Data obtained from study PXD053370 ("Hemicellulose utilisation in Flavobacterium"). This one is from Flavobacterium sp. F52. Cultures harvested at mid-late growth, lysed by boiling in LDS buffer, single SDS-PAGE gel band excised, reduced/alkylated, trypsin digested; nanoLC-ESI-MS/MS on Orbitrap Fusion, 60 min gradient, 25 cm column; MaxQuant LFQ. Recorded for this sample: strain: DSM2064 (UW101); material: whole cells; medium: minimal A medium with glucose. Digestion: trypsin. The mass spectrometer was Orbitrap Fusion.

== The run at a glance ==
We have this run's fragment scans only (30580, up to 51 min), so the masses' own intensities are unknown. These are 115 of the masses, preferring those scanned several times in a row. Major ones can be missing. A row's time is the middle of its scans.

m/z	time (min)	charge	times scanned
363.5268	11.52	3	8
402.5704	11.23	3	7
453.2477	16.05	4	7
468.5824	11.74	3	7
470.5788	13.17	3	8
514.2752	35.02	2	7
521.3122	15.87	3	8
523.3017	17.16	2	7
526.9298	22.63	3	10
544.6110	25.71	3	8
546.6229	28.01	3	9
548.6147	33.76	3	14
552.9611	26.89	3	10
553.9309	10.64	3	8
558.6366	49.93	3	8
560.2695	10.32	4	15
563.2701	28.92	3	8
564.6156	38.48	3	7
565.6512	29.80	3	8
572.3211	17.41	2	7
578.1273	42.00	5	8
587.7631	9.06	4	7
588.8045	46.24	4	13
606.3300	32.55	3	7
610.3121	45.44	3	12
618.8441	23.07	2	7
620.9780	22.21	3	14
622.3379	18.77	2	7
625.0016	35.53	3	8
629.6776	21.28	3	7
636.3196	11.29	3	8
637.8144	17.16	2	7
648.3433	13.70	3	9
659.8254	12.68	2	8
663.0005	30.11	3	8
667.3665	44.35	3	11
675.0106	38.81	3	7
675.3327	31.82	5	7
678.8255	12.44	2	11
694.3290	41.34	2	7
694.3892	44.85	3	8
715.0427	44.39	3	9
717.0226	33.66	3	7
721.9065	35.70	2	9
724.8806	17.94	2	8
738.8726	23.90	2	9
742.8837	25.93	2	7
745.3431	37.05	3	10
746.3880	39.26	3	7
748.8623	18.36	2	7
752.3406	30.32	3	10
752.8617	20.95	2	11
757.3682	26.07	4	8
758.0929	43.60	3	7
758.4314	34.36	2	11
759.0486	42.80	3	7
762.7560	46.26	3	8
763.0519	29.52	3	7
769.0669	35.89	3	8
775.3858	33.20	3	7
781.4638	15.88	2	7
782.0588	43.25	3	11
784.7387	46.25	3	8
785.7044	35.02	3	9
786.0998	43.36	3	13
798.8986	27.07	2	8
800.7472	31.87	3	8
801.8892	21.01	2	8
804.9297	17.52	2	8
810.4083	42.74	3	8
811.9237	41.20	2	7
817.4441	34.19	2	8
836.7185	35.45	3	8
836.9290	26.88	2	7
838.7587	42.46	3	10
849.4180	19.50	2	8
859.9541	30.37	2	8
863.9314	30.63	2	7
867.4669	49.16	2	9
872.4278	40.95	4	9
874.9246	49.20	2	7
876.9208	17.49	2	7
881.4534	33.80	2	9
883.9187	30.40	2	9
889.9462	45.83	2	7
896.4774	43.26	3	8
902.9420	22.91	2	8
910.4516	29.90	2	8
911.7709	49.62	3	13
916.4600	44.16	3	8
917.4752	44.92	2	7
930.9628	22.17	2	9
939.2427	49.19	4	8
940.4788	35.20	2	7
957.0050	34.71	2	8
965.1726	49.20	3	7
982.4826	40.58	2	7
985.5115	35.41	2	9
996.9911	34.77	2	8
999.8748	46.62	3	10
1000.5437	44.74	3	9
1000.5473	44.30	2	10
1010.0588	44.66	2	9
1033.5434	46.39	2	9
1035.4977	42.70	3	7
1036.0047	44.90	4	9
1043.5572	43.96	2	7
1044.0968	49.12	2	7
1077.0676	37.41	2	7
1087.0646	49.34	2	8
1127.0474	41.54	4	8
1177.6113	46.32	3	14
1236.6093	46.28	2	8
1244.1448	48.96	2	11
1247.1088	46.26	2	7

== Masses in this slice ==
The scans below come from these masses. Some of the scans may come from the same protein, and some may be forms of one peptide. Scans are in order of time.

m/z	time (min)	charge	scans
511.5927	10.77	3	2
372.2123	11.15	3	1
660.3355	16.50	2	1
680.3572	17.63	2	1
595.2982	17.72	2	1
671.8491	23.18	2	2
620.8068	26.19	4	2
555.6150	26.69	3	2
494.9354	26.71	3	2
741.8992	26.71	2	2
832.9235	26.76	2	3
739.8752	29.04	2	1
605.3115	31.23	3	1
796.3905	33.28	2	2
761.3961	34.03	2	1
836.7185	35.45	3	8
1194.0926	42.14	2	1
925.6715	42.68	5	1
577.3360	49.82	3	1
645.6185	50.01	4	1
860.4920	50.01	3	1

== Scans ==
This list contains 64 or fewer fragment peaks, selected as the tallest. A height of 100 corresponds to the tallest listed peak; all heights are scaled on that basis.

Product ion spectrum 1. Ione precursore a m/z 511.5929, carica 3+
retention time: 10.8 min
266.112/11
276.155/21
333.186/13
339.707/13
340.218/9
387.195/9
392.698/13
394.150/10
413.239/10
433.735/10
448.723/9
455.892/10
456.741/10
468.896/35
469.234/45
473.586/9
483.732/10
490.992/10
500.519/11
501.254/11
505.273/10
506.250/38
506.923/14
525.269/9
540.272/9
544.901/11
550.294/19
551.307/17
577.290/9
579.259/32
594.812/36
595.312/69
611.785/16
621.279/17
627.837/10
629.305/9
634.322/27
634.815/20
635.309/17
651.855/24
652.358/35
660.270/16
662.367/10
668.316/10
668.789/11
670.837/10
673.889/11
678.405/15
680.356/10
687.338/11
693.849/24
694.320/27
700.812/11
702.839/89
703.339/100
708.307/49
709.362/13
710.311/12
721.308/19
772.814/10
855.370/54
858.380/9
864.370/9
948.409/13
Marked peaks: y2 (276.155), b6 2+ (339.707), b7 2+ (413.239), y12 3+ (468.896), y12 3+ 13C (469.234), y8-NH3 2+ (483.732), y9-NH3 2+ (540.272), y10 2+ (577.290), y5 (579.259), b11 2+ (629.305), y11 2+ (634.322), b6 (678.405), y12-NH3 2+ (694.320), y12 2+ (702.839), y12 2+ 13C (703.339), y6 (708.307), y7 (855.370)
Interpretation: KHNGIKFEESSEK
Match probability: 99%

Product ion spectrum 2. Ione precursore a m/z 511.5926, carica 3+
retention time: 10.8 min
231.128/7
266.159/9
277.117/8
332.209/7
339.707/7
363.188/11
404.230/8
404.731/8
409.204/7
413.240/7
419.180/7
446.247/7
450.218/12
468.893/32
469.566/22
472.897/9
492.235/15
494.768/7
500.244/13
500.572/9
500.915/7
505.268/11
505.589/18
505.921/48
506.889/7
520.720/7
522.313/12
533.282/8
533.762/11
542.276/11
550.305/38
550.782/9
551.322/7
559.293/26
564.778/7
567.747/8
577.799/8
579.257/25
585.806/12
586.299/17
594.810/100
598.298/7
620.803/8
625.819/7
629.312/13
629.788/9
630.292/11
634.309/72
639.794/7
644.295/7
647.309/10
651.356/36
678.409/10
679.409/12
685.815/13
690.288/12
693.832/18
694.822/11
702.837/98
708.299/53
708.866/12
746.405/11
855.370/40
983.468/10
The same precursor as scan 1 and at about the same time. The peaks in common include scan 1's b7 2+, b11 2+, y5, y6, y7, y11 2+, y12 2+ and y12 3+.
Marked peaks: b2 (266.159), int. FE (277.117), b6 2+ (339.707), y3 (363.188), b7-H2O 2+ (404.230), b7-NH3 2+ (404.731), b7 2+ (413.240), y7-H2O 2+ (419.180), y4 (450.218), y12 3+ (468.893), y8 2+ (492.235), precursor-H2O 3+ (505.589), precursor-NH3 3+ (505.921), a5 (522.313), b5-NH3 (533.282), b9-NH3 2+ (533.762), b9 2+ (542.276), b5 (550.305), y5 (579.257), b10 2+ (585.806), b11-NH3 2+ (620.803), b11 2+ (629.312), y11 2+ (634.309), b6 (678.409), y6-H2O (690.288), b12 2+ (693.832), y12 2+ (702.837), y6 (708.299), y7 (855.370), y8 (983.468)
Interpretation: KHNGIKFEESSEK
Match probability: 99%

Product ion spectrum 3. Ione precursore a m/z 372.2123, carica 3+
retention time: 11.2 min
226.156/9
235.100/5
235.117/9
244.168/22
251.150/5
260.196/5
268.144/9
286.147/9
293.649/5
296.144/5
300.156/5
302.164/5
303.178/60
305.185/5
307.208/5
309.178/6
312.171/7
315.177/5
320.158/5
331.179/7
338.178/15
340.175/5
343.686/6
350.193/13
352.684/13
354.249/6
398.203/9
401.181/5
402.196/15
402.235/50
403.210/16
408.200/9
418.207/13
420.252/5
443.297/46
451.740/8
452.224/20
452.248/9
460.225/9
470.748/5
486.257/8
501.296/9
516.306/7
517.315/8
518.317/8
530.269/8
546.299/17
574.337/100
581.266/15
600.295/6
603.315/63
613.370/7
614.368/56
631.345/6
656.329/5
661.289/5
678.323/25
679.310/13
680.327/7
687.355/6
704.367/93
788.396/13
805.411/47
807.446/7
Marked peaks: y2-NH3 (286.147), y5-NH3 2+ (293.649), int. PTT (300.156), y5 2+ (302.164), y2 (303.178), y6-H2O 2+ (343.686), y6 2+ (352.684), y3-NH3 (401.181), int. TGKD (402.196), y7 2+ (403.210), y3 (418.207), y8 2+ (451.740), y4 (546.299), int. PTTGKD (600.295), y5 (603.315), y6-NH3 (687.355), y6 (704.367), y7-NH3 (788.396), y7 (805.411)
Interpretation: LVPTTGKDQR
Match probability: 99%

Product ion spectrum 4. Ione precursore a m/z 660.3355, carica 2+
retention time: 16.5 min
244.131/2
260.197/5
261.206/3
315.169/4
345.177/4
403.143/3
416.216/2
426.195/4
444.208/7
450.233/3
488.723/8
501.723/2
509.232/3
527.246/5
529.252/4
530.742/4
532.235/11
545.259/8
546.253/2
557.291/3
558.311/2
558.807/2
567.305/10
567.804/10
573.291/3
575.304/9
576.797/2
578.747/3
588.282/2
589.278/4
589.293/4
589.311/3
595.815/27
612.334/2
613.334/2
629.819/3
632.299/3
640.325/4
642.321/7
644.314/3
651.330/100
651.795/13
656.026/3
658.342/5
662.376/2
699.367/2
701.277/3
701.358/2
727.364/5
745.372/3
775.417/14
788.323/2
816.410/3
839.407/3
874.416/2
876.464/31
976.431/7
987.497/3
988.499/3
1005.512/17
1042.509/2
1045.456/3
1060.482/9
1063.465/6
Marked peaks: y2 (260.197), b3 (315.169), int. SAED (403.143), a4 (416.216), b4-H2O (426.195), b4 (444.208), b5-H2O (527.246), b10 2+ (530.742), b5 (545.259), y5-H2O (557.291), y10 2+ (567.305), y10 2+ 13C (567.804), y5 (575.304), y11 2+ (595.815), b6-H2O (640.325), y6-H2O (644.314), precursor-H2O 2+ (651.330), b6 (658.342), b7-H2O (727.364), b7 (745.372), y7 (775.417), b8 (816.410), y8 (876.464), y9-H2O (987.497), y9-NH3 (988.499), y9 (1005.512), b10 (1060.482)
Interpretation: EGKETISAEDLK
Match probability: 99%
Probably mixed in: GSLSDGHDYIEK/2 at m/z 660.80, with b4 (345.177), y8 (976.431), b10 (1045.456), y9 (1063.465)

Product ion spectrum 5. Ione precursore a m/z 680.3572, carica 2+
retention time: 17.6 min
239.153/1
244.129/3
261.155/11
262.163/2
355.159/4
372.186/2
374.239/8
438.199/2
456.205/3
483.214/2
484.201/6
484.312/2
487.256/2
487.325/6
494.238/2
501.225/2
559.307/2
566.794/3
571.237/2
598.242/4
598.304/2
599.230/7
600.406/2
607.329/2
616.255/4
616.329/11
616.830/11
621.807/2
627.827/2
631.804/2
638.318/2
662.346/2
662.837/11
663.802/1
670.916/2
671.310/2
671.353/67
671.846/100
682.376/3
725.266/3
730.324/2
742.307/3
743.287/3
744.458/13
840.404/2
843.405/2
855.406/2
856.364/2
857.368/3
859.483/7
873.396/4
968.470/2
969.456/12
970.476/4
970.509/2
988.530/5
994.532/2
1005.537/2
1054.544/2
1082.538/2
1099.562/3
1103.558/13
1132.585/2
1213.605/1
Marked peaks: b2-H2O (239.153), y2-NH3 (244.129), y2 (261.155), b3-NH3 (355.159), b3 (372.186), y3 (374.239), b4-H2O (483.214), b4-NH3 (484.201), y4 (487.325), b4 (501.225), b5-H2O (598.242), b11-H2O 2+ (598.304), b5-NH3 (599.230), y5 (600.406), y11-H2O 2+ (607.329), b5 (616.255), y11 2+ (616.329), y11 2+ 13C (616.830), precursor-H2O 2+ (671.353), precursor-NH3 2+ (671.846), b7-H2O (742.307), b7-NH3 (743.287), y7 (744.458), b8-NH3 (856.364), y8 (859.483), b8 (873.396), b9-H2O (968.470), b9-NH3 (969.456), y9-H2O (970.509), y9 (988.530), b10-NH3 (1082.538), b10 (1099.562), y10 (1103.558), b11 (1213.605)
Interpretation: QKDEDGSLLINK
Match probability: 99%

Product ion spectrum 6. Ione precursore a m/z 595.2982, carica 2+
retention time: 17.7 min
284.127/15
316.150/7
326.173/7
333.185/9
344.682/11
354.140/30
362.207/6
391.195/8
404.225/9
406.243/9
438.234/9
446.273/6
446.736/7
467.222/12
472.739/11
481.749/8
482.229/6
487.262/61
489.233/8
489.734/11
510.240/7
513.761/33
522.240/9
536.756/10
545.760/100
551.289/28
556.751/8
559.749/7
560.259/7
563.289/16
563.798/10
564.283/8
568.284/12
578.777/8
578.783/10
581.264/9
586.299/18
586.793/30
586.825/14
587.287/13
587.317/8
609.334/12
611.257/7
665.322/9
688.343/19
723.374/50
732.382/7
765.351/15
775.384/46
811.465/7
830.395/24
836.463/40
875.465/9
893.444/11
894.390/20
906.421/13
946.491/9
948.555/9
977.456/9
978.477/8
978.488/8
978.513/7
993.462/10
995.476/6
Marked peaks: y3 (333.185), b3 (354.140), int. LNY (391.195), y4 (446.273), b4 (467.222), y8 2+ (487.262), b5 (581.264), precursor-H2O 2+ (586.299), precursor-NH3 2+ (586.793), y5 (609.334), y6 (723.374), y7 (836.463)
Interpretation: SEHLNYLGTR
Match probability: 99%

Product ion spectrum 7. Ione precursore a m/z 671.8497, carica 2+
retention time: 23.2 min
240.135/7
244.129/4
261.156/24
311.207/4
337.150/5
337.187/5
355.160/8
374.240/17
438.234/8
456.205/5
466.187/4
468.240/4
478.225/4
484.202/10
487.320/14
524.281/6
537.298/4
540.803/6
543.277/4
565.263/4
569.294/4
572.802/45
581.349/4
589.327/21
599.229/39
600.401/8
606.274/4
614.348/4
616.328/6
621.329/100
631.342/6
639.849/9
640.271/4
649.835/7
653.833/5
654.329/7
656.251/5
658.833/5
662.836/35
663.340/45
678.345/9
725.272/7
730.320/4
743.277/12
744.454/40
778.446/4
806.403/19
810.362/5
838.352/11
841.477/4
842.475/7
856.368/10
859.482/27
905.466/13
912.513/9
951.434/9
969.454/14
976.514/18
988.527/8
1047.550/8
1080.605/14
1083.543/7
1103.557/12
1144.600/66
Compared with scan 5, this peptide measures about 17.02 Da lighter. The peaks in common include that scan's y3, y4, y5, y7, y8, y9, y10 and y11 2+. Moved by the same mass: scan 5's b4 to 484.202, b5 to 599.229, b8 to 856.368.
Marked peaks: b2 (240.135), y2-NH3 (244.129), y2 (261.156), b3-H2O (337.150), b3 (355.160), y3 (374.240), a4 (456.205), b4-H2O (466.187), b4 (484.202), y4 (487.320), y10-H2O 2+ (543.277), b5 (599.229), y5 (600.401), y11 2+ (616.328), b6 (656.251), precursor-H2O 2+ (662.836), precursor-NH3 2+ (663.340), b7-H2O (725.272), b7 (743.277), y7 (744.454), b8-H2O (838.352), y8-H2O (841.477), b8 (856.368), y8 (859.482), b9-H2O (951.434), b9 (969.454), y9 (988.527), y10 (1103.557)
Interpretation: (pyro)-QKDEDGSLLINK
Match probability: 90%
Probably mixed in: TPPAAVQLM(ox)EAAK/2 at m/z 671.85, with b5 (438.234), b6 (537.298), y5 (565.263), y6 (678.345), b8 (778.446), y7 (806.403), y9 (976.514), y10 (1047.550), y11 (1144.600)

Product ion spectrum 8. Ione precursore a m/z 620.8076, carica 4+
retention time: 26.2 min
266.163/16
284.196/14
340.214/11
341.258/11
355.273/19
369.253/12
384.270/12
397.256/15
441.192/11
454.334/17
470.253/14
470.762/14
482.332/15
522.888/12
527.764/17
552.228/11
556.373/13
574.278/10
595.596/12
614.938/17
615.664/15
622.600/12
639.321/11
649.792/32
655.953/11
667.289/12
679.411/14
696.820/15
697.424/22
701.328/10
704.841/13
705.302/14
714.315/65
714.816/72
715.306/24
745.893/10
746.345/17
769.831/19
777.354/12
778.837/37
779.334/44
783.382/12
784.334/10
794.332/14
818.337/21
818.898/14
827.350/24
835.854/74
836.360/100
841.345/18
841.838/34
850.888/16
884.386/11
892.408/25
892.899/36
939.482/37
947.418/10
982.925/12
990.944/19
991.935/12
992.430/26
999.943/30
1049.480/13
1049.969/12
Marked peaks: y2-H2O (266.163), b3 (284.196), y3 (397.256), a5 (454.334), y8 2+ (470.253), b5 (482.332), y9 2+ (527.764), y11 2+ (649.792), b7-H2O (679.411), b7 (697.424), y12-H2O 2+ (705.302), y12 2+ (714.315), y12 2+ 13C (714.816), y13-H2O 2+ (769.831), y13 2+ (778.837), y13 2+ 13C (779.334), y14-NH3 2+ (827.350), y14 2+ (835.854), y14 2+ 13C (836.360), y15 2+ (892.408), y8 (939.482), y16-H2O 2+ (947.418), y17-H2O 2+ (990.944), y17 2+ (999.943), y18 2+ (1049.480)
Interpretation: IIGVVSQINEEDEDPSKDDIHK
Match probability: 99%

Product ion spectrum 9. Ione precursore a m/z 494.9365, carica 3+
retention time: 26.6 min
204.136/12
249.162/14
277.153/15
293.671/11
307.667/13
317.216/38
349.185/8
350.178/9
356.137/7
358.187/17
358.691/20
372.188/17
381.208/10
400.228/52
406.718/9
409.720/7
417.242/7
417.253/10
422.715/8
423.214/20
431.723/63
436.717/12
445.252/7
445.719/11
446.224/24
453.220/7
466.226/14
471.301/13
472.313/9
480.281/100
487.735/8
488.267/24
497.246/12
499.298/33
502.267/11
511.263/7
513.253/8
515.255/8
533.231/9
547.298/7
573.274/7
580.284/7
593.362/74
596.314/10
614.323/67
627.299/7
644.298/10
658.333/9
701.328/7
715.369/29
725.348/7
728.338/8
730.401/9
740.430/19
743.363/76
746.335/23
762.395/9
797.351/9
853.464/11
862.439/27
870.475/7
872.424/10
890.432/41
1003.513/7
Marked peaks: y2 (204.136), int. IY (277.153), b5 2+ (307.667), y3 (317.216), b6 2+ (372.188), b3 (400.228), b7-H2O 2+ (436.717), b7 2+ (445.719), a4 (471.301), y4 (480.281), b4 (499.298), b8 2+ (502.267), y5 (593.362), b5-H2O (596.314), b5 (614.323), a6 (715.369), b6-H2O (725.348), y6 (740.430), b6 (743.363), a7 (862.439), b7-H2O (872.424), b7 (890.432), b8 (1003.513)
Interpretation: RKDVDEFIYIGK
Match probability: 99%

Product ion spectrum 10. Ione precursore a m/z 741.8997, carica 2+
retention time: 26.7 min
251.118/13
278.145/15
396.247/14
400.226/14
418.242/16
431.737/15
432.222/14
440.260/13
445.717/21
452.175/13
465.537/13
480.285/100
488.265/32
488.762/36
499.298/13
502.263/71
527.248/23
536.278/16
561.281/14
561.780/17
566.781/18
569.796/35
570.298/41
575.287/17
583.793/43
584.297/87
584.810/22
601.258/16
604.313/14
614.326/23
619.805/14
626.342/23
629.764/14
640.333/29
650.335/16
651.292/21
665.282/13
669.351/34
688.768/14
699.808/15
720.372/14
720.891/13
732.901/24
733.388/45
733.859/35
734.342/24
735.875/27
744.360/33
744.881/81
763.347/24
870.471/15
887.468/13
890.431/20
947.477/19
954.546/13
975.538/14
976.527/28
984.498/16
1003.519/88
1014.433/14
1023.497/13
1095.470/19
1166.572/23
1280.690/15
Same neutral mass as scan 9, at another charge and at about the same time. The peaks in common include that scan's b3, b4, b5, b7, b7 2+, b8, b8 2+ and y4.
Marked peaks: b3 (400.226), b7 2+ (445.717), y4 (480.285), b4 (499.298), b8 2+ (502.263), b9-NH3 2+ (575.287), b9 2+ (583.793), b5 (614.326), b10 2+ (640.333), precursor-H2O 2+ (732.901), precursor-NH3 2+ (733.388), b7 (890.431), y8 (984.498), b8 (1003.519), b9 (1166.572)
Interpretation: RKDVDEFIYIGK
Match probability: 99%

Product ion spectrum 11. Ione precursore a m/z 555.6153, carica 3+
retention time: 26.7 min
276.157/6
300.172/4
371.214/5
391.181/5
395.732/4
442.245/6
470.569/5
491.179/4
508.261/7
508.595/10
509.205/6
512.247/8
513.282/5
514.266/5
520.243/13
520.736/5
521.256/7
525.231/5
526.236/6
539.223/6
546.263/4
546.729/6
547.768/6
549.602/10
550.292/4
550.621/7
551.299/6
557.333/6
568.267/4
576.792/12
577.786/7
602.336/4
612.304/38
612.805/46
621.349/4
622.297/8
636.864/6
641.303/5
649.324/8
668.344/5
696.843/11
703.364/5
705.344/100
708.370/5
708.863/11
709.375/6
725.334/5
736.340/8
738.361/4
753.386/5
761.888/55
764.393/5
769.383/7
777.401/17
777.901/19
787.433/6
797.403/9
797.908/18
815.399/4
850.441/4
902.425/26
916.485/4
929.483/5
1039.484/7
Marked peaks: y2 (276.157), int. LW (300.172), y3 (391.181), b4 (442.245), y11 3+ (470.569), y12 3+ (508.261), y12 3+ 13C (508.595), int. GYYK (512.247), b5 (513.282), y8 2+ (520.243), y9-NH3 2+ (568.267), y9 2+ (576.792), y10 2+ (612.304), y10 2+ 13C (612.805), y11-NH3 2+ (696.843), y11 2+ (705.344), y12-NH3 2+ (753.386), y12 2+ (761.888), y13 2+ (797.403), y7 (902.425), y8 (1039.484)
Interpretation: AALWAIHGYYKDEK
Match probability: 99%

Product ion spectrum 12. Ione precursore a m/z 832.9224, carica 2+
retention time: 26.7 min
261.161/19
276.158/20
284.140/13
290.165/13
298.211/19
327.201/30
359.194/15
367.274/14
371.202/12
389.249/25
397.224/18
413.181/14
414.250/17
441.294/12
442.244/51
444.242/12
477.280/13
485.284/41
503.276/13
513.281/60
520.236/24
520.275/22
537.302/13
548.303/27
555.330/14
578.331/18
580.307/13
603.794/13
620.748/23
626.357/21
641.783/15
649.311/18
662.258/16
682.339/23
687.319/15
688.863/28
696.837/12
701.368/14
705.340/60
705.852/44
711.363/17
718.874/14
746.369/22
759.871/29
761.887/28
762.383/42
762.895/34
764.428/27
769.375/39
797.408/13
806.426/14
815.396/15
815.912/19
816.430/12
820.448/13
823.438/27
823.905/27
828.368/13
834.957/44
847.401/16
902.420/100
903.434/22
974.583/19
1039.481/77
Same neutral mass as scan 11, in a different charge state and at about the same time. Shared peaks include scan 11's b5, y2, y7, y8, y8 2+, y11 2+, y12 2+ and y13 2+.
Marked peaks: y2 (276.158), a4 (414.250), b4 (442.244), a5 (485.284), b5 (513.281), y8 2+ (520.236), y10-NH3 2+ (603.794), b6 (626.357), y5 (682.339), y11-NH3 2+ (696.837), y11 2+ (705.340), b13 2+ (759.871), y12 2+ (761.887), y12 2+ 13C (762.383), y13 2+ (797.408), b8 (820.448), precursor-H2O 2+ (823.905), y6-NH3 (828.368), y7 (902.420), y8 (1039.481)
Interpretation: AALWAIHGYYKDEK
Match probability: 99%

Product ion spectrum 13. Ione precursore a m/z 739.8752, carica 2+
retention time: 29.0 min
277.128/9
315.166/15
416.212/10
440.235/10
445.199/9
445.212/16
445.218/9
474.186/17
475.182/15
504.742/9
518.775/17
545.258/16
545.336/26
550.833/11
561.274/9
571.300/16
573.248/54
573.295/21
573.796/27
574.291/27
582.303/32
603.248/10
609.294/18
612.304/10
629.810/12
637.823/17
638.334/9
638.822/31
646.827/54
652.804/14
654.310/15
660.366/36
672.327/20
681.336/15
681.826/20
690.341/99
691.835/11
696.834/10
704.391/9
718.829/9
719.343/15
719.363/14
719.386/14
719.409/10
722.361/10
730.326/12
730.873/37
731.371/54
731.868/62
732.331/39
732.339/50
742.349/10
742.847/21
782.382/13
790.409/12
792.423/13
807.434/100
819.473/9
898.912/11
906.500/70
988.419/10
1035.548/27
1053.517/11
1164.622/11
Marked peaks: a5 (545.258), y4 (545.336), b5 (573.248), y9-H2O 2+ (573.295), y9-NH3 2+ (573.796), y9 2+ (582.303), y10-H2O 2+ (637.823), y10 2+ (646.827), b6-H2O (654.310), y5 (660.366), y11-H2O 2+ (681.336), y11-NH3 2+ (681.826), y11 2+ (690.341), precursor-H2O 2+ (730.873), precursor-NH3 2+ (731.371), precursor-NH3 2+ 13C (731.868), y6-NH3 (790.409), y6 (807.434), y7 (906.500), y8 (1035.548)
Interpretation: VSEQEVFDEIKR
Match probability: 99%

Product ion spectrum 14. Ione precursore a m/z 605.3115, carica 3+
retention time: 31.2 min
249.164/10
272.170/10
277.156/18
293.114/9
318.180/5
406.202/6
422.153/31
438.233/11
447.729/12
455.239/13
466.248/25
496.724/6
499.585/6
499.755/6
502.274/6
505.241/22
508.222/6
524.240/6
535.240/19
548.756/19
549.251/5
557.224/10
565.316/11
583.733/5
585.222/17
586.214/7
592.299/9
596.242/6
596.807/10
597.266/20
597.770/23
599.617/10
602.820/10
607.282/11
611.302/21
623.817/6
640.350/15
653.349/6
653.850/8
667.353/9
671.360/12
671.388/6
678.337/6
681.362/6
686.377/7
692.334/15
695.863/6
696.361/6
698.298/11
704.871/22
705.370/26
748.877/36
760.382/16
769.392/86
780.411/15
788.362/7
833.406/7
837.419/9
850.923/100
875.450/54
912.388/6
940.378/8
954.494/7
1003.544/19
Marked peaks: b2 (277.156), int. YE (293.114), y2 (318.180), b3 (406.202), int. YEE (422.153), y7 2+ (438.233), y3 (455.239), y8 2+ (502.274), b4 (535.240), int. YEEY (585.222), y4 (592.299), b10-H2O 2+ (602.820), y10 2+ (640.350), int. PSVHHL (671.360), y11-H2O 2+ (695.863), y11-NH3 2+ (696.361), b5 (698.298), y11 2+ (704.871), y11 2+ 13C (705.370), b12 2+ (748.877), y6-H2O (760.382), y12 2+ (769.392), y13 2+ (850.923), y7 (875.450), y8 (1003.544)
Interpretation: IYEEYIKPSVHHLW
Match probability: 99%

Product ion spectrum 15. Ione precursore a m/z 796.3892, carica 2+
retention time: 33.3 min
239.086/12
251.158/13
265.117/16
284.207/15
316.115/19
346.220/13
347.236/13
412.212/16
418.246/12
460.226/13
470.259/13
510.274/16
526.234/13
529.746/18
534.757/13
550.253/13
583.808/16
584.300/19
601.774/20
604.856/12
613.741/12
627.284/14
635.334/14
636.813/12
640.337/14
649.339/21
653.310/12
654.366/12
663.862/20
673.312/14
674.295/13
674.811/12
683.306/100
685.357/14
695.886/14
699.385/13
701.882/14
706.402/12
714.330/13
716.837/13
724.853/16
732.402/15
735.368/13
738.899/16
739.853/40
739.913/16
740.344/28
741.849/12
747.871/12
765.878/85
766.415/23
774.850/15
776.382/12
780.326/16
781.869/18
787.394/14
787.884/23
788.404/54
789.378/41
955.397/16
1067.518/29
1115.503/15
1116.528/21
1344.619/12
Marked peaks: b8 2+ (460.226), y8 2+ (529.746), y10 2+ (601.774), b6 (635.334), y5 (673.312), y11-H2O 2+ (674.295), y11 2+ (683.306), b12-H2O 2+ (714.330), y12 2+ (739.853), precursor-H2O 2+ (787.394), precursor-NH3 2+ (787.884), y9 (1115.503), b11 (1344.619)
Interpretation: ILYSGTHFFDYTK
Match probability: 99%

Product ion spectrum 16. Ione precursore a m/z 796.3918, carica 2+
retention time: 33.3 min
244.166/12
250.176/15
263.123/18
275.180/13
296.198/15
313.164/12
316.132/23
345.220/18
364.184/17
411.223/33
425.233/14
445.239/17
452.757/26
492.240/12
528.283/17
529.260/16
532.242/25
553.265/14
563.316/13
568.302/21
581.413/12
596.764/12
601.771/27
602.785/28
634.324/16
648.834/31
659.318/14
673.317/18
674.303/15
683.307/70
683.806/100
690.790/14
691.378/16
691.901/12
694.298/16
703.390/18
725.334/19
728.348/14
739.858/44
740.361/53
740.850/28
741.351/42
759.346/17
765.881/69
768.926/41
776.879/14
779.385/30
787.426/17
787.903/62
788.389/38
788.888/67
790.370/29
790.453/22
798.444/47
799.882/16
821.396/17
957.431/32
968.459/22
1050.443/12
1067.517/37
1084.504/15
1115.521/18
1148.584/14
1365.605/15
Same precursor as scan 15 and at about the same time. The peaks in common include that scan's y5, y9, y10 2+, y11 2+ and y12 2+.
Marked peaks: y3 (411.223), y10 2+ (601.771), y5 (673.317), y11-H2O 2+ (674.303), y11 2+ (683.307), y11 2+ 13C (683.806), y12 2+ (739.858), y12 2+ 13C (740.361), y7 (957.431), y9 (1115.521), y11 (1365.605)
Interpretation: ILYSGTHFFDYTK
Match probability: 99%

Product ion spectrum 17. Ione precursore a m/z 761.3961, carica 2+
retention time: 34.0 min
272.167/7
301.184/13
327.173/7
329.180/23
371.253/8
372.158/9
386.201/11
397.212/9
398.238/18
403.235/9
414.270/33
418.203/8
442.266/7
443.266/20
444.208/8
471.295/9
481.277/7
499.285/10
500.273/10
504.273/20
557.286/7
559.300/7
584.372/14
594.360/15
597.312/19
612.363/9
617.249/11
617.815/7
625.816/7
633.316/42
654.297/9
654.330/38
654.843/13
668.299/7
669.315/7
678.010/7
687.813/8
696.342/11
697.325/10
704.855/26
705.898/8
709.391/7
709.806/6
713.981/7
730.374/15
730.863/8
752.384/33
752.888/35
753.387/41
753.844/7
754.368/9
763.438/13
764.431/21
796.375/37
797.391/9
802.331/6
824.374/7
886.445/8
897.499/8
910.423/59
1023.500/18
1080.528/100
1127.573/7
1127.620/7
Marked peaks: a4 (301.184), b4 (329.180), y3-NH3 (386.201), int. LGLN (398.238), y3 (403.235), a5 (414.270), b5 (442.266), b6-H2O (481.277), b6 (499.285), y4 (504.273), a7 (584.372), b7-H2O (594.360), y10 2+ (597.312), b7 (612.363), y11 2+ (625.816), y5 (633.316), y12 2+ (654.330), y13-NH3 2+ (696.342), y13 2+ (704.855), b8-NH3 (709.391), precursor-H2O 2+ (752.384), precursor-NH3 2+ (752.888), precursor-NH3 2+ 13C (753.387), y6 (796.375), y7 (910.423), y8 (1023.500), y9 (1080.528)
Interpretation: LTGGLGLNYETLDR
Match probability: 99%

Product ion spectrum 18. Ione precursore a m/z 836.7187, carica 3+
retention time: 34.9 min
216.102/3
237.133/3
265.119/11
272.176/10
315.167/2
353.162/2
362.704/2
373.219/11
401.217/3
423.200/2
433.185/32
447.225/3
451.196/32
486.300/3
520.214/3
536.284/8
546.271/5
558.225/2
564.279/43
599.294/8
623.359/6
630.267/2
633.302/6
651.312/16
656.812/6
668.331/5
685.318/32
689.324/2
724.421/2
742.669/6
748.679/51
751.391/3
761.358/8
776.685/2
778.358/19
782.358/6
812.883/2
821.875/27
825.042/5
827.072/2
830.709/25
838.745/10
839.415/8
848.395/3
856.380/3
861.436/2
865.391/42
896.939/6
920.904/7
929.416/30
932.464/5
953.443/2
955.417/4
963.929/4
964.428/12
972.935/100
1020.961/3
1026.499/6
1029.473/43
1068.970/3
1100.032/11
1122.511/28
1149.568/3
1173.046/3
Marked peaks: b2 (265.119), y6 2+ (362.704), y3 (373.219), int. TWL (401.217), a3 (423.200), b3-H2O (433.185), b3 (451.196), y4 (486.300), a4 (536.284), b4-H2O (546.271), b4 (564.279), y10 2+ (599.294), y5 (623.359), b5-H2O (633.302), b5 (651.312), y11 2+ (656.812), y12 2+ (685.318), y19 3+ (748.679), b6-H2O (761.358), y13 2+ (778.358), y20 3+ (782.358), y14 2+ (821.875), precursor-H2O 3+ (830.709), b7-H2O (848.395), y15-H2O 2+ (856.380), y15 2+ (865.391), y16-NH3 2+ (920.904), y16 2+ (929.416), b8 (953.443), y17-H2O 2+ (963.929), y17-NH3 2+ (964.428), y17 2+ (972.935), y18-NH3 2+ (1020.961), y18 2+ (1029.473), y19 2+ (1122.511), y20 2+ (1173.046)
Interpretation: YTWLSQSSWGDTQEDTHITPR
Match probability: 99%

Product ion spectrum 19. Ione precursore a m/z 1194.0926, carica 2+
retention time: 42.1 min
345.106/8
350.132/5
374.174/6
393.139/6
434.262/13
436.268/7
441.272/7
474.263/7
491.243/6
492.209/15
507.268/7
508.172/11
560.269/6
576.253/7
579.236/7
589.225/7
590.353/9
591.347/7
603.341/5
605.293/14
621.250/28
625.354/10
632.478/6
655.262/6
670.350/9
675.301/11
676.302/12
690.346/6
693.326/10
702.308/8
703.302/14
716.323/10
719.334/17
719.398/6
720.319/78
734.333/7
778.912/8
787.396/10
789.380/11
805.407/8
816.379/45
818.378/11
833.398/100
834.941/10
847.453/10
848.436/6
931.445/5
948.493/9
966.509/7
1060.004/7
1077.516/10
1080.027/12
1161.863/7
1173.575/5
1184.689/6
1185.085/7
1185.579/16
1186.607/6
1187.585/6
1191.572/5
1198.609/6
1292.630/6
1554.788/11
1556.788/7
Marked peaks: y4 (434.262), y6 (590.353), b6-NH3 (702.308), b6 (719.334), y7 (719.398), y8 (847.453), y9 (948.493), b10-NH3 (1173.575), precursor-NH3 2+ (1185.085), precursor-NH3 2+ 13C (1185.579), y12-H2O (1292.630), y14 (1554.788)
Interpretation: LDNNYVLPFNTFTQEGVTVSK picked at isotope +1
Match probability: 90%

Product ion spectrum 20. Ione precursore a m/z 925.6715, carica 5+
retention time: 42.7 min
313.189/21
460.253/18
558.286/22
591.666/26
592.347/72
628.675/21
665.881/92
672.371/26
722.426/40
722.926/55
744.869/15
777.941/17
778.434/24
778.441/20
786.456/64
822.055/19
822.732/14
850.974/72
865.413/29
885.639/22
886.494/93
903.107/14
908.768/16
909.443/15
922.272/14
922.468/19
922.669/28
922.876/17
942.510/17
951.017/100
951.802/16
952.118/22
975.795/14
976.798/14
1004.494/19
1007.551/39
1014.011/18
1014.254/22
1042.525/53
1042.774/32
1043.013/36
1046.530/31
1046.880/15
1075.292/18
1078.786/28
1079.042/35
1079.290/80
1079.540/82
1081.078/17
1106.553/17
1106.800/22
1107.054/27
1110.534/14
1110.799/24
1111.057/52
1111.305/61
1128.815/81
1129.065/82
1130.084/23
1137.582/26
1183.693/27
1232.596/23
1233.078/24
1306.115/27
Marked peaks: b3 (313.189), b4 (460.253), y11 2+ (592.347), y12 2+ (665.881), y13 2+ (722.426), y13 2+ 13C (722.926), y14-NH3 2+ (777.941), y14-NH3 2+ 13C (778.441), y14 2+ (786.456), b21 3+ (822.055), y15 2+ (850.974), y16 2+ (886.494), b23 3+ (908.768), precursor-NH3 5+ (922.272), precursor-NH3 5+ 13C (922.468), precursor-NH3 5+ 13C2 (922.669), precursor-NH3 5+ 13C3 (922.876), y17-NH3 2+ (942.510), y17 2+ (951.017), b24 3+ (951.802), y18 2+ (1007.551), b18-H2O 2+ (1043.013), y27 3+ (1046.530), y19 2+ (1081.078), y11 (1183.693), b21 2+ (1232.596), b22 2+ (1306.115)
Interpretation: IAQFLEHFQTSGQEFNKPEMTFIEAEQLFPAGHLLHPLTK
Match probability: 90%

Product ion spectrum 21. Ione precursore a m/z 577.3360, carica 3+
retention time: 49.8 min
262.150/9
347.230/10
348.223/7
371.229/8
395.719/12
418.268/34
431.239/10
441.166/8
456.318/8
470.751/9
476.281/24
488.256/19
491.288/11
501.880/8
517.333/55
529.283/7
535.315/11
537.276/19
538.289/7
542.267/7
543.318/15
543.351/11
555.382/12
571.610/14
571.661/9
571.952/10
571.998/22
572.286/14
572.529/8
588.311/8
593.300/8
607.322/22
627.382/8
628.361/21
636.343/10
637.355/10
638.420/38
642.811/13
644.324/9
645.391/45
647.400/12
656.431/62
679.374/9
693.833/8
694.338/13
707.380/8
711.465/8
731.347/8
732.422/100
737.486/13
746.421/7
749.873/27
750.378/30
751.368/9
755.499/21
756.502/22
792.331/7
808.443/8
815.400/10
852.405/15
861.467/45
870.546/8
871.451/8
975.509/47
Marked peaks: y3 (347.230), int. VASL (371.229), y4 (418.268), y8 2+ (431.239), b4 (456.318), y9 2+ (488.256), b9-NH3 2+ (491.288), y5 (517.333), y10-NH3 2+ (529.283), b10 2+ (543.318), b5 (555.382), precursor-NH3 3+ (571.661), y11 2+ (588.311), y6-H2O (627.382), y6-NH3 (628.361), b6-H2O (638.420), y6 (645.391), b6 (656.431), y13-H2O 2+ (679.374), y7 (732.422), b7-H2O (737.486), b7 (755.499), y8 (861.467), y9 (975.509)
Interpretation: LKLTVTVNESQVASLK
Match probability: 99%
Probably mixed in: AHGASLVATANMMLTSR/3 at m/z 577.62, with y2 (262.150), y4 (476.281), b6 (537.276), y5 (607.322), b7 (636.343), b8 (707.380), y7 (852.405)

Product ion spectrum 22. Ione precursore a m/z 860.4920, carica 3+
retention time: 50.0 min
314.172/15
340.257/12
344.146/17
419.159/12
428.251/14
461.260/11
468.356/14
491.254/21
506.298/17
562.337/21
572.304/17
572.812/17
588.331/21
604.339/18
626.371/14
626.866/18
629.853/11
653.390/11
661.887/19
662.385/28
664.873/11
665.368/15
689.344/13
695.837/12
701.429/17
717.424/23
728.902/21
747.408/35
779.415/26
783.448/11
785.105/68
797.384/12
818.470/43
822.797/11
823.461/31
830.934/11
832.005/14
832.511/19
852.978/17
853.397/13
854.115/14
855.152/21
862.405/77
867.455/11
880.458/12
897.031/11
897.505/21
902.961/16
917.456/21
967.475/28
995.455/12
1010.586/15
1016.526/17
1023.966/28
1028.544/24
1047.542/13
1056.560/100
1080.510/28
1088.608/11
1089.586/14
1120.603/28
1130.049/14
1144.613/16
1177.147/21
Marked peaks: b3 (340.257), int. IKGE (428.251), b4 (468.356), b10 2+ (562.337), y10 2+ (572.812), b11 2+ (626.371), b12 2+ (661.887), b12 2+ 13C (662.385), y12 2+ (664.873), y6 (689.344), y13 2+ (728.902), y20 3+ (747.408), b7 (783.448), y21 3+ (785.105), y22 3+ (822.797), b15 2+ (832.005), b15 2+ 13C (832.511), b8 (897.505), y8 (917.456), b9 (1010.586), y9 (1016.526), y19-H2O 2+ (1047.542), y19 2+ (1056.560), y20 2+ (1120.603), y10 (1144.613), y21 2+ (1177.147)
Interpretation: IIIKGEENLLQAIKVEVEGNELK
Match probability: 99%

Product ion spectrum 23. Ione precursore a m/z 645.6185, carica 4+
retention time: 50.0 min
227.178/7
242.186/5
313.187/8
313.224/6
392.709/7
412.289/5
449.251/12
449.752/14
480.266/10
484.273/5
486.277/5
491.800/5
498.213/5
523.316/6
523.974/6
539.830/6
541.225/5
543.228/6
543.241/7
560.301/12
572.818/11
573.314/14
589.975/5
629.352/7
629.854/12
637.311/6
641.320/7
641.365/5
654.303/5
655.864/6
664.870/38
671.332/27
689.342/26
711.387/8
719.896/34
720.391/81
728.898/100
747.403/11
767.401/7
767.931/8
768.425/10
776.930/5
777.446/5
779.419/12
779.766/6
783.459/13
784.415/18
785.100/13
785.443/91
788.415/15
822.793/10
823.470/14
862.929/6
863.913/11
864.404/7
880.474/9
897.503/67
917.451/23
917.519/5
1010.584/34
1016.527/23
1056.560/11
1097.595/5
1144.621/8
The same neutral mass as scan 22, in a different charge state and at about the same time. Shared peaks include scan 22's y10, y10 2+, y12 2+, y13 2+, y19 2+, y20 3+, y21 3+ and y22 3+.
Marked peaks: b2 (227.178), y2-H2O (242.186), int. LQA (313.187), int. AIK (313.224), int. IIKG (412.289), b8 2+ (449.251), y13 3+ (486.277), y14 3+ (523.974), y5 (560.301), y10 2+ (572.818), y11 2+ (629.352), precursor-NH3 4+ (641.365), y12-H2O 2+ (655.864), y12 2+ (664.870), y6-H2O (671.332), y6 (689.342), y13-H2O 2+ (719.896), y13-NH3 2+ (720.391), y13 2+ (728.898), y20 3+ (747.403), y14-NH3 2+ (776.930), b7 (783.459), y21 3+ (785.100), y14 2+ (785.443), y7 (788.415), y22 3+ (822.793), b8-NH3 (880.474), b8 (897.503), y8 (917.451), b9 (1010.584), y9 (1016.527), y19 2+ (1056.560), y10 (1144.621)
Interpretation: IIIKGEENLLQAIKVEVEGNELK
Match probability: 99%

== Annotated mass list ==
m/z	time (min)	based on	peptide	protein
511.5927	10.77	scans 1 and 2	KHNGIKFEESSEK	-
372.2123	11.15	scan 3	LVPTTGKDQR	-
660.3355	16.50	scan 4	EGKETISAEDLK	-
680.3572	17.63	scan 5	QKDEDGSLLINK	-
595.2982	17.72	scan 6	SEHLNYLGTR	Uncharacterized protein (A0ABY0M2K4)
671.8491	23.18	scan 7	(pyro)-QKDEDGSLLINK	-
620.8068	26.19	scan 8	IIGVVSQINEEDEDPSKDDIHK	lon
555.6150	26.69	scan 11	AALWAIHGYYKDEK	Uncharacterized protein (A0ABY0M2K4)
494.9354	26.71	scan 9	RKDVDEFIYIGK	-
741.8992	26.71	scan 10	RKDVDEFIYIGK	-
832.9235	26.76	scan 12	AALWAIHGYYKDEK	Uncharacterized protein (A0ABY0M2K4)
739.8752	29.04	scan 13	VSEQEVFDEIKR	-
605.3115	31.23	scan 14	IYEEYIKPSVHHLW	-
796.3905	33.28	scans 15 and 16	ILYSGTHFFDYTK	-
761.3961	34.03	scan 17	LTGGLGLNYETLDR	-
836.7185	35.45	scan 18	YTWLSQSSWGDTQEDTHITPR	-
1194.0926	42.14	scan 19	LDNNYVLPFNTFTQEGVTVSK picked at isotope +1	-
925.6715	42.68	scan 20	IAQFLEHFQTSGQEFNKPEMTFIEAEQLFPAGHLLHPLTK	-
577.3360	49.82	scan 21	LKLTVTVNESQVASLK	-
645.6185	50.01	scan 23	IIIKGEENLLQAIKVEVEGNELK	-
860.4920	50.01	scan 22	IIIKGEENLLQAIKVEVEGNELK	-

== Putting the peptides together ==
- Scans 6, 11 and 12: 2 peptides of Uncharacterized protein (SAMN02927916_4207, A0ABY0M2K4, Flavobacterium anhuiense). These scans cover residues 308-321 and 334-343 of its 786 residues.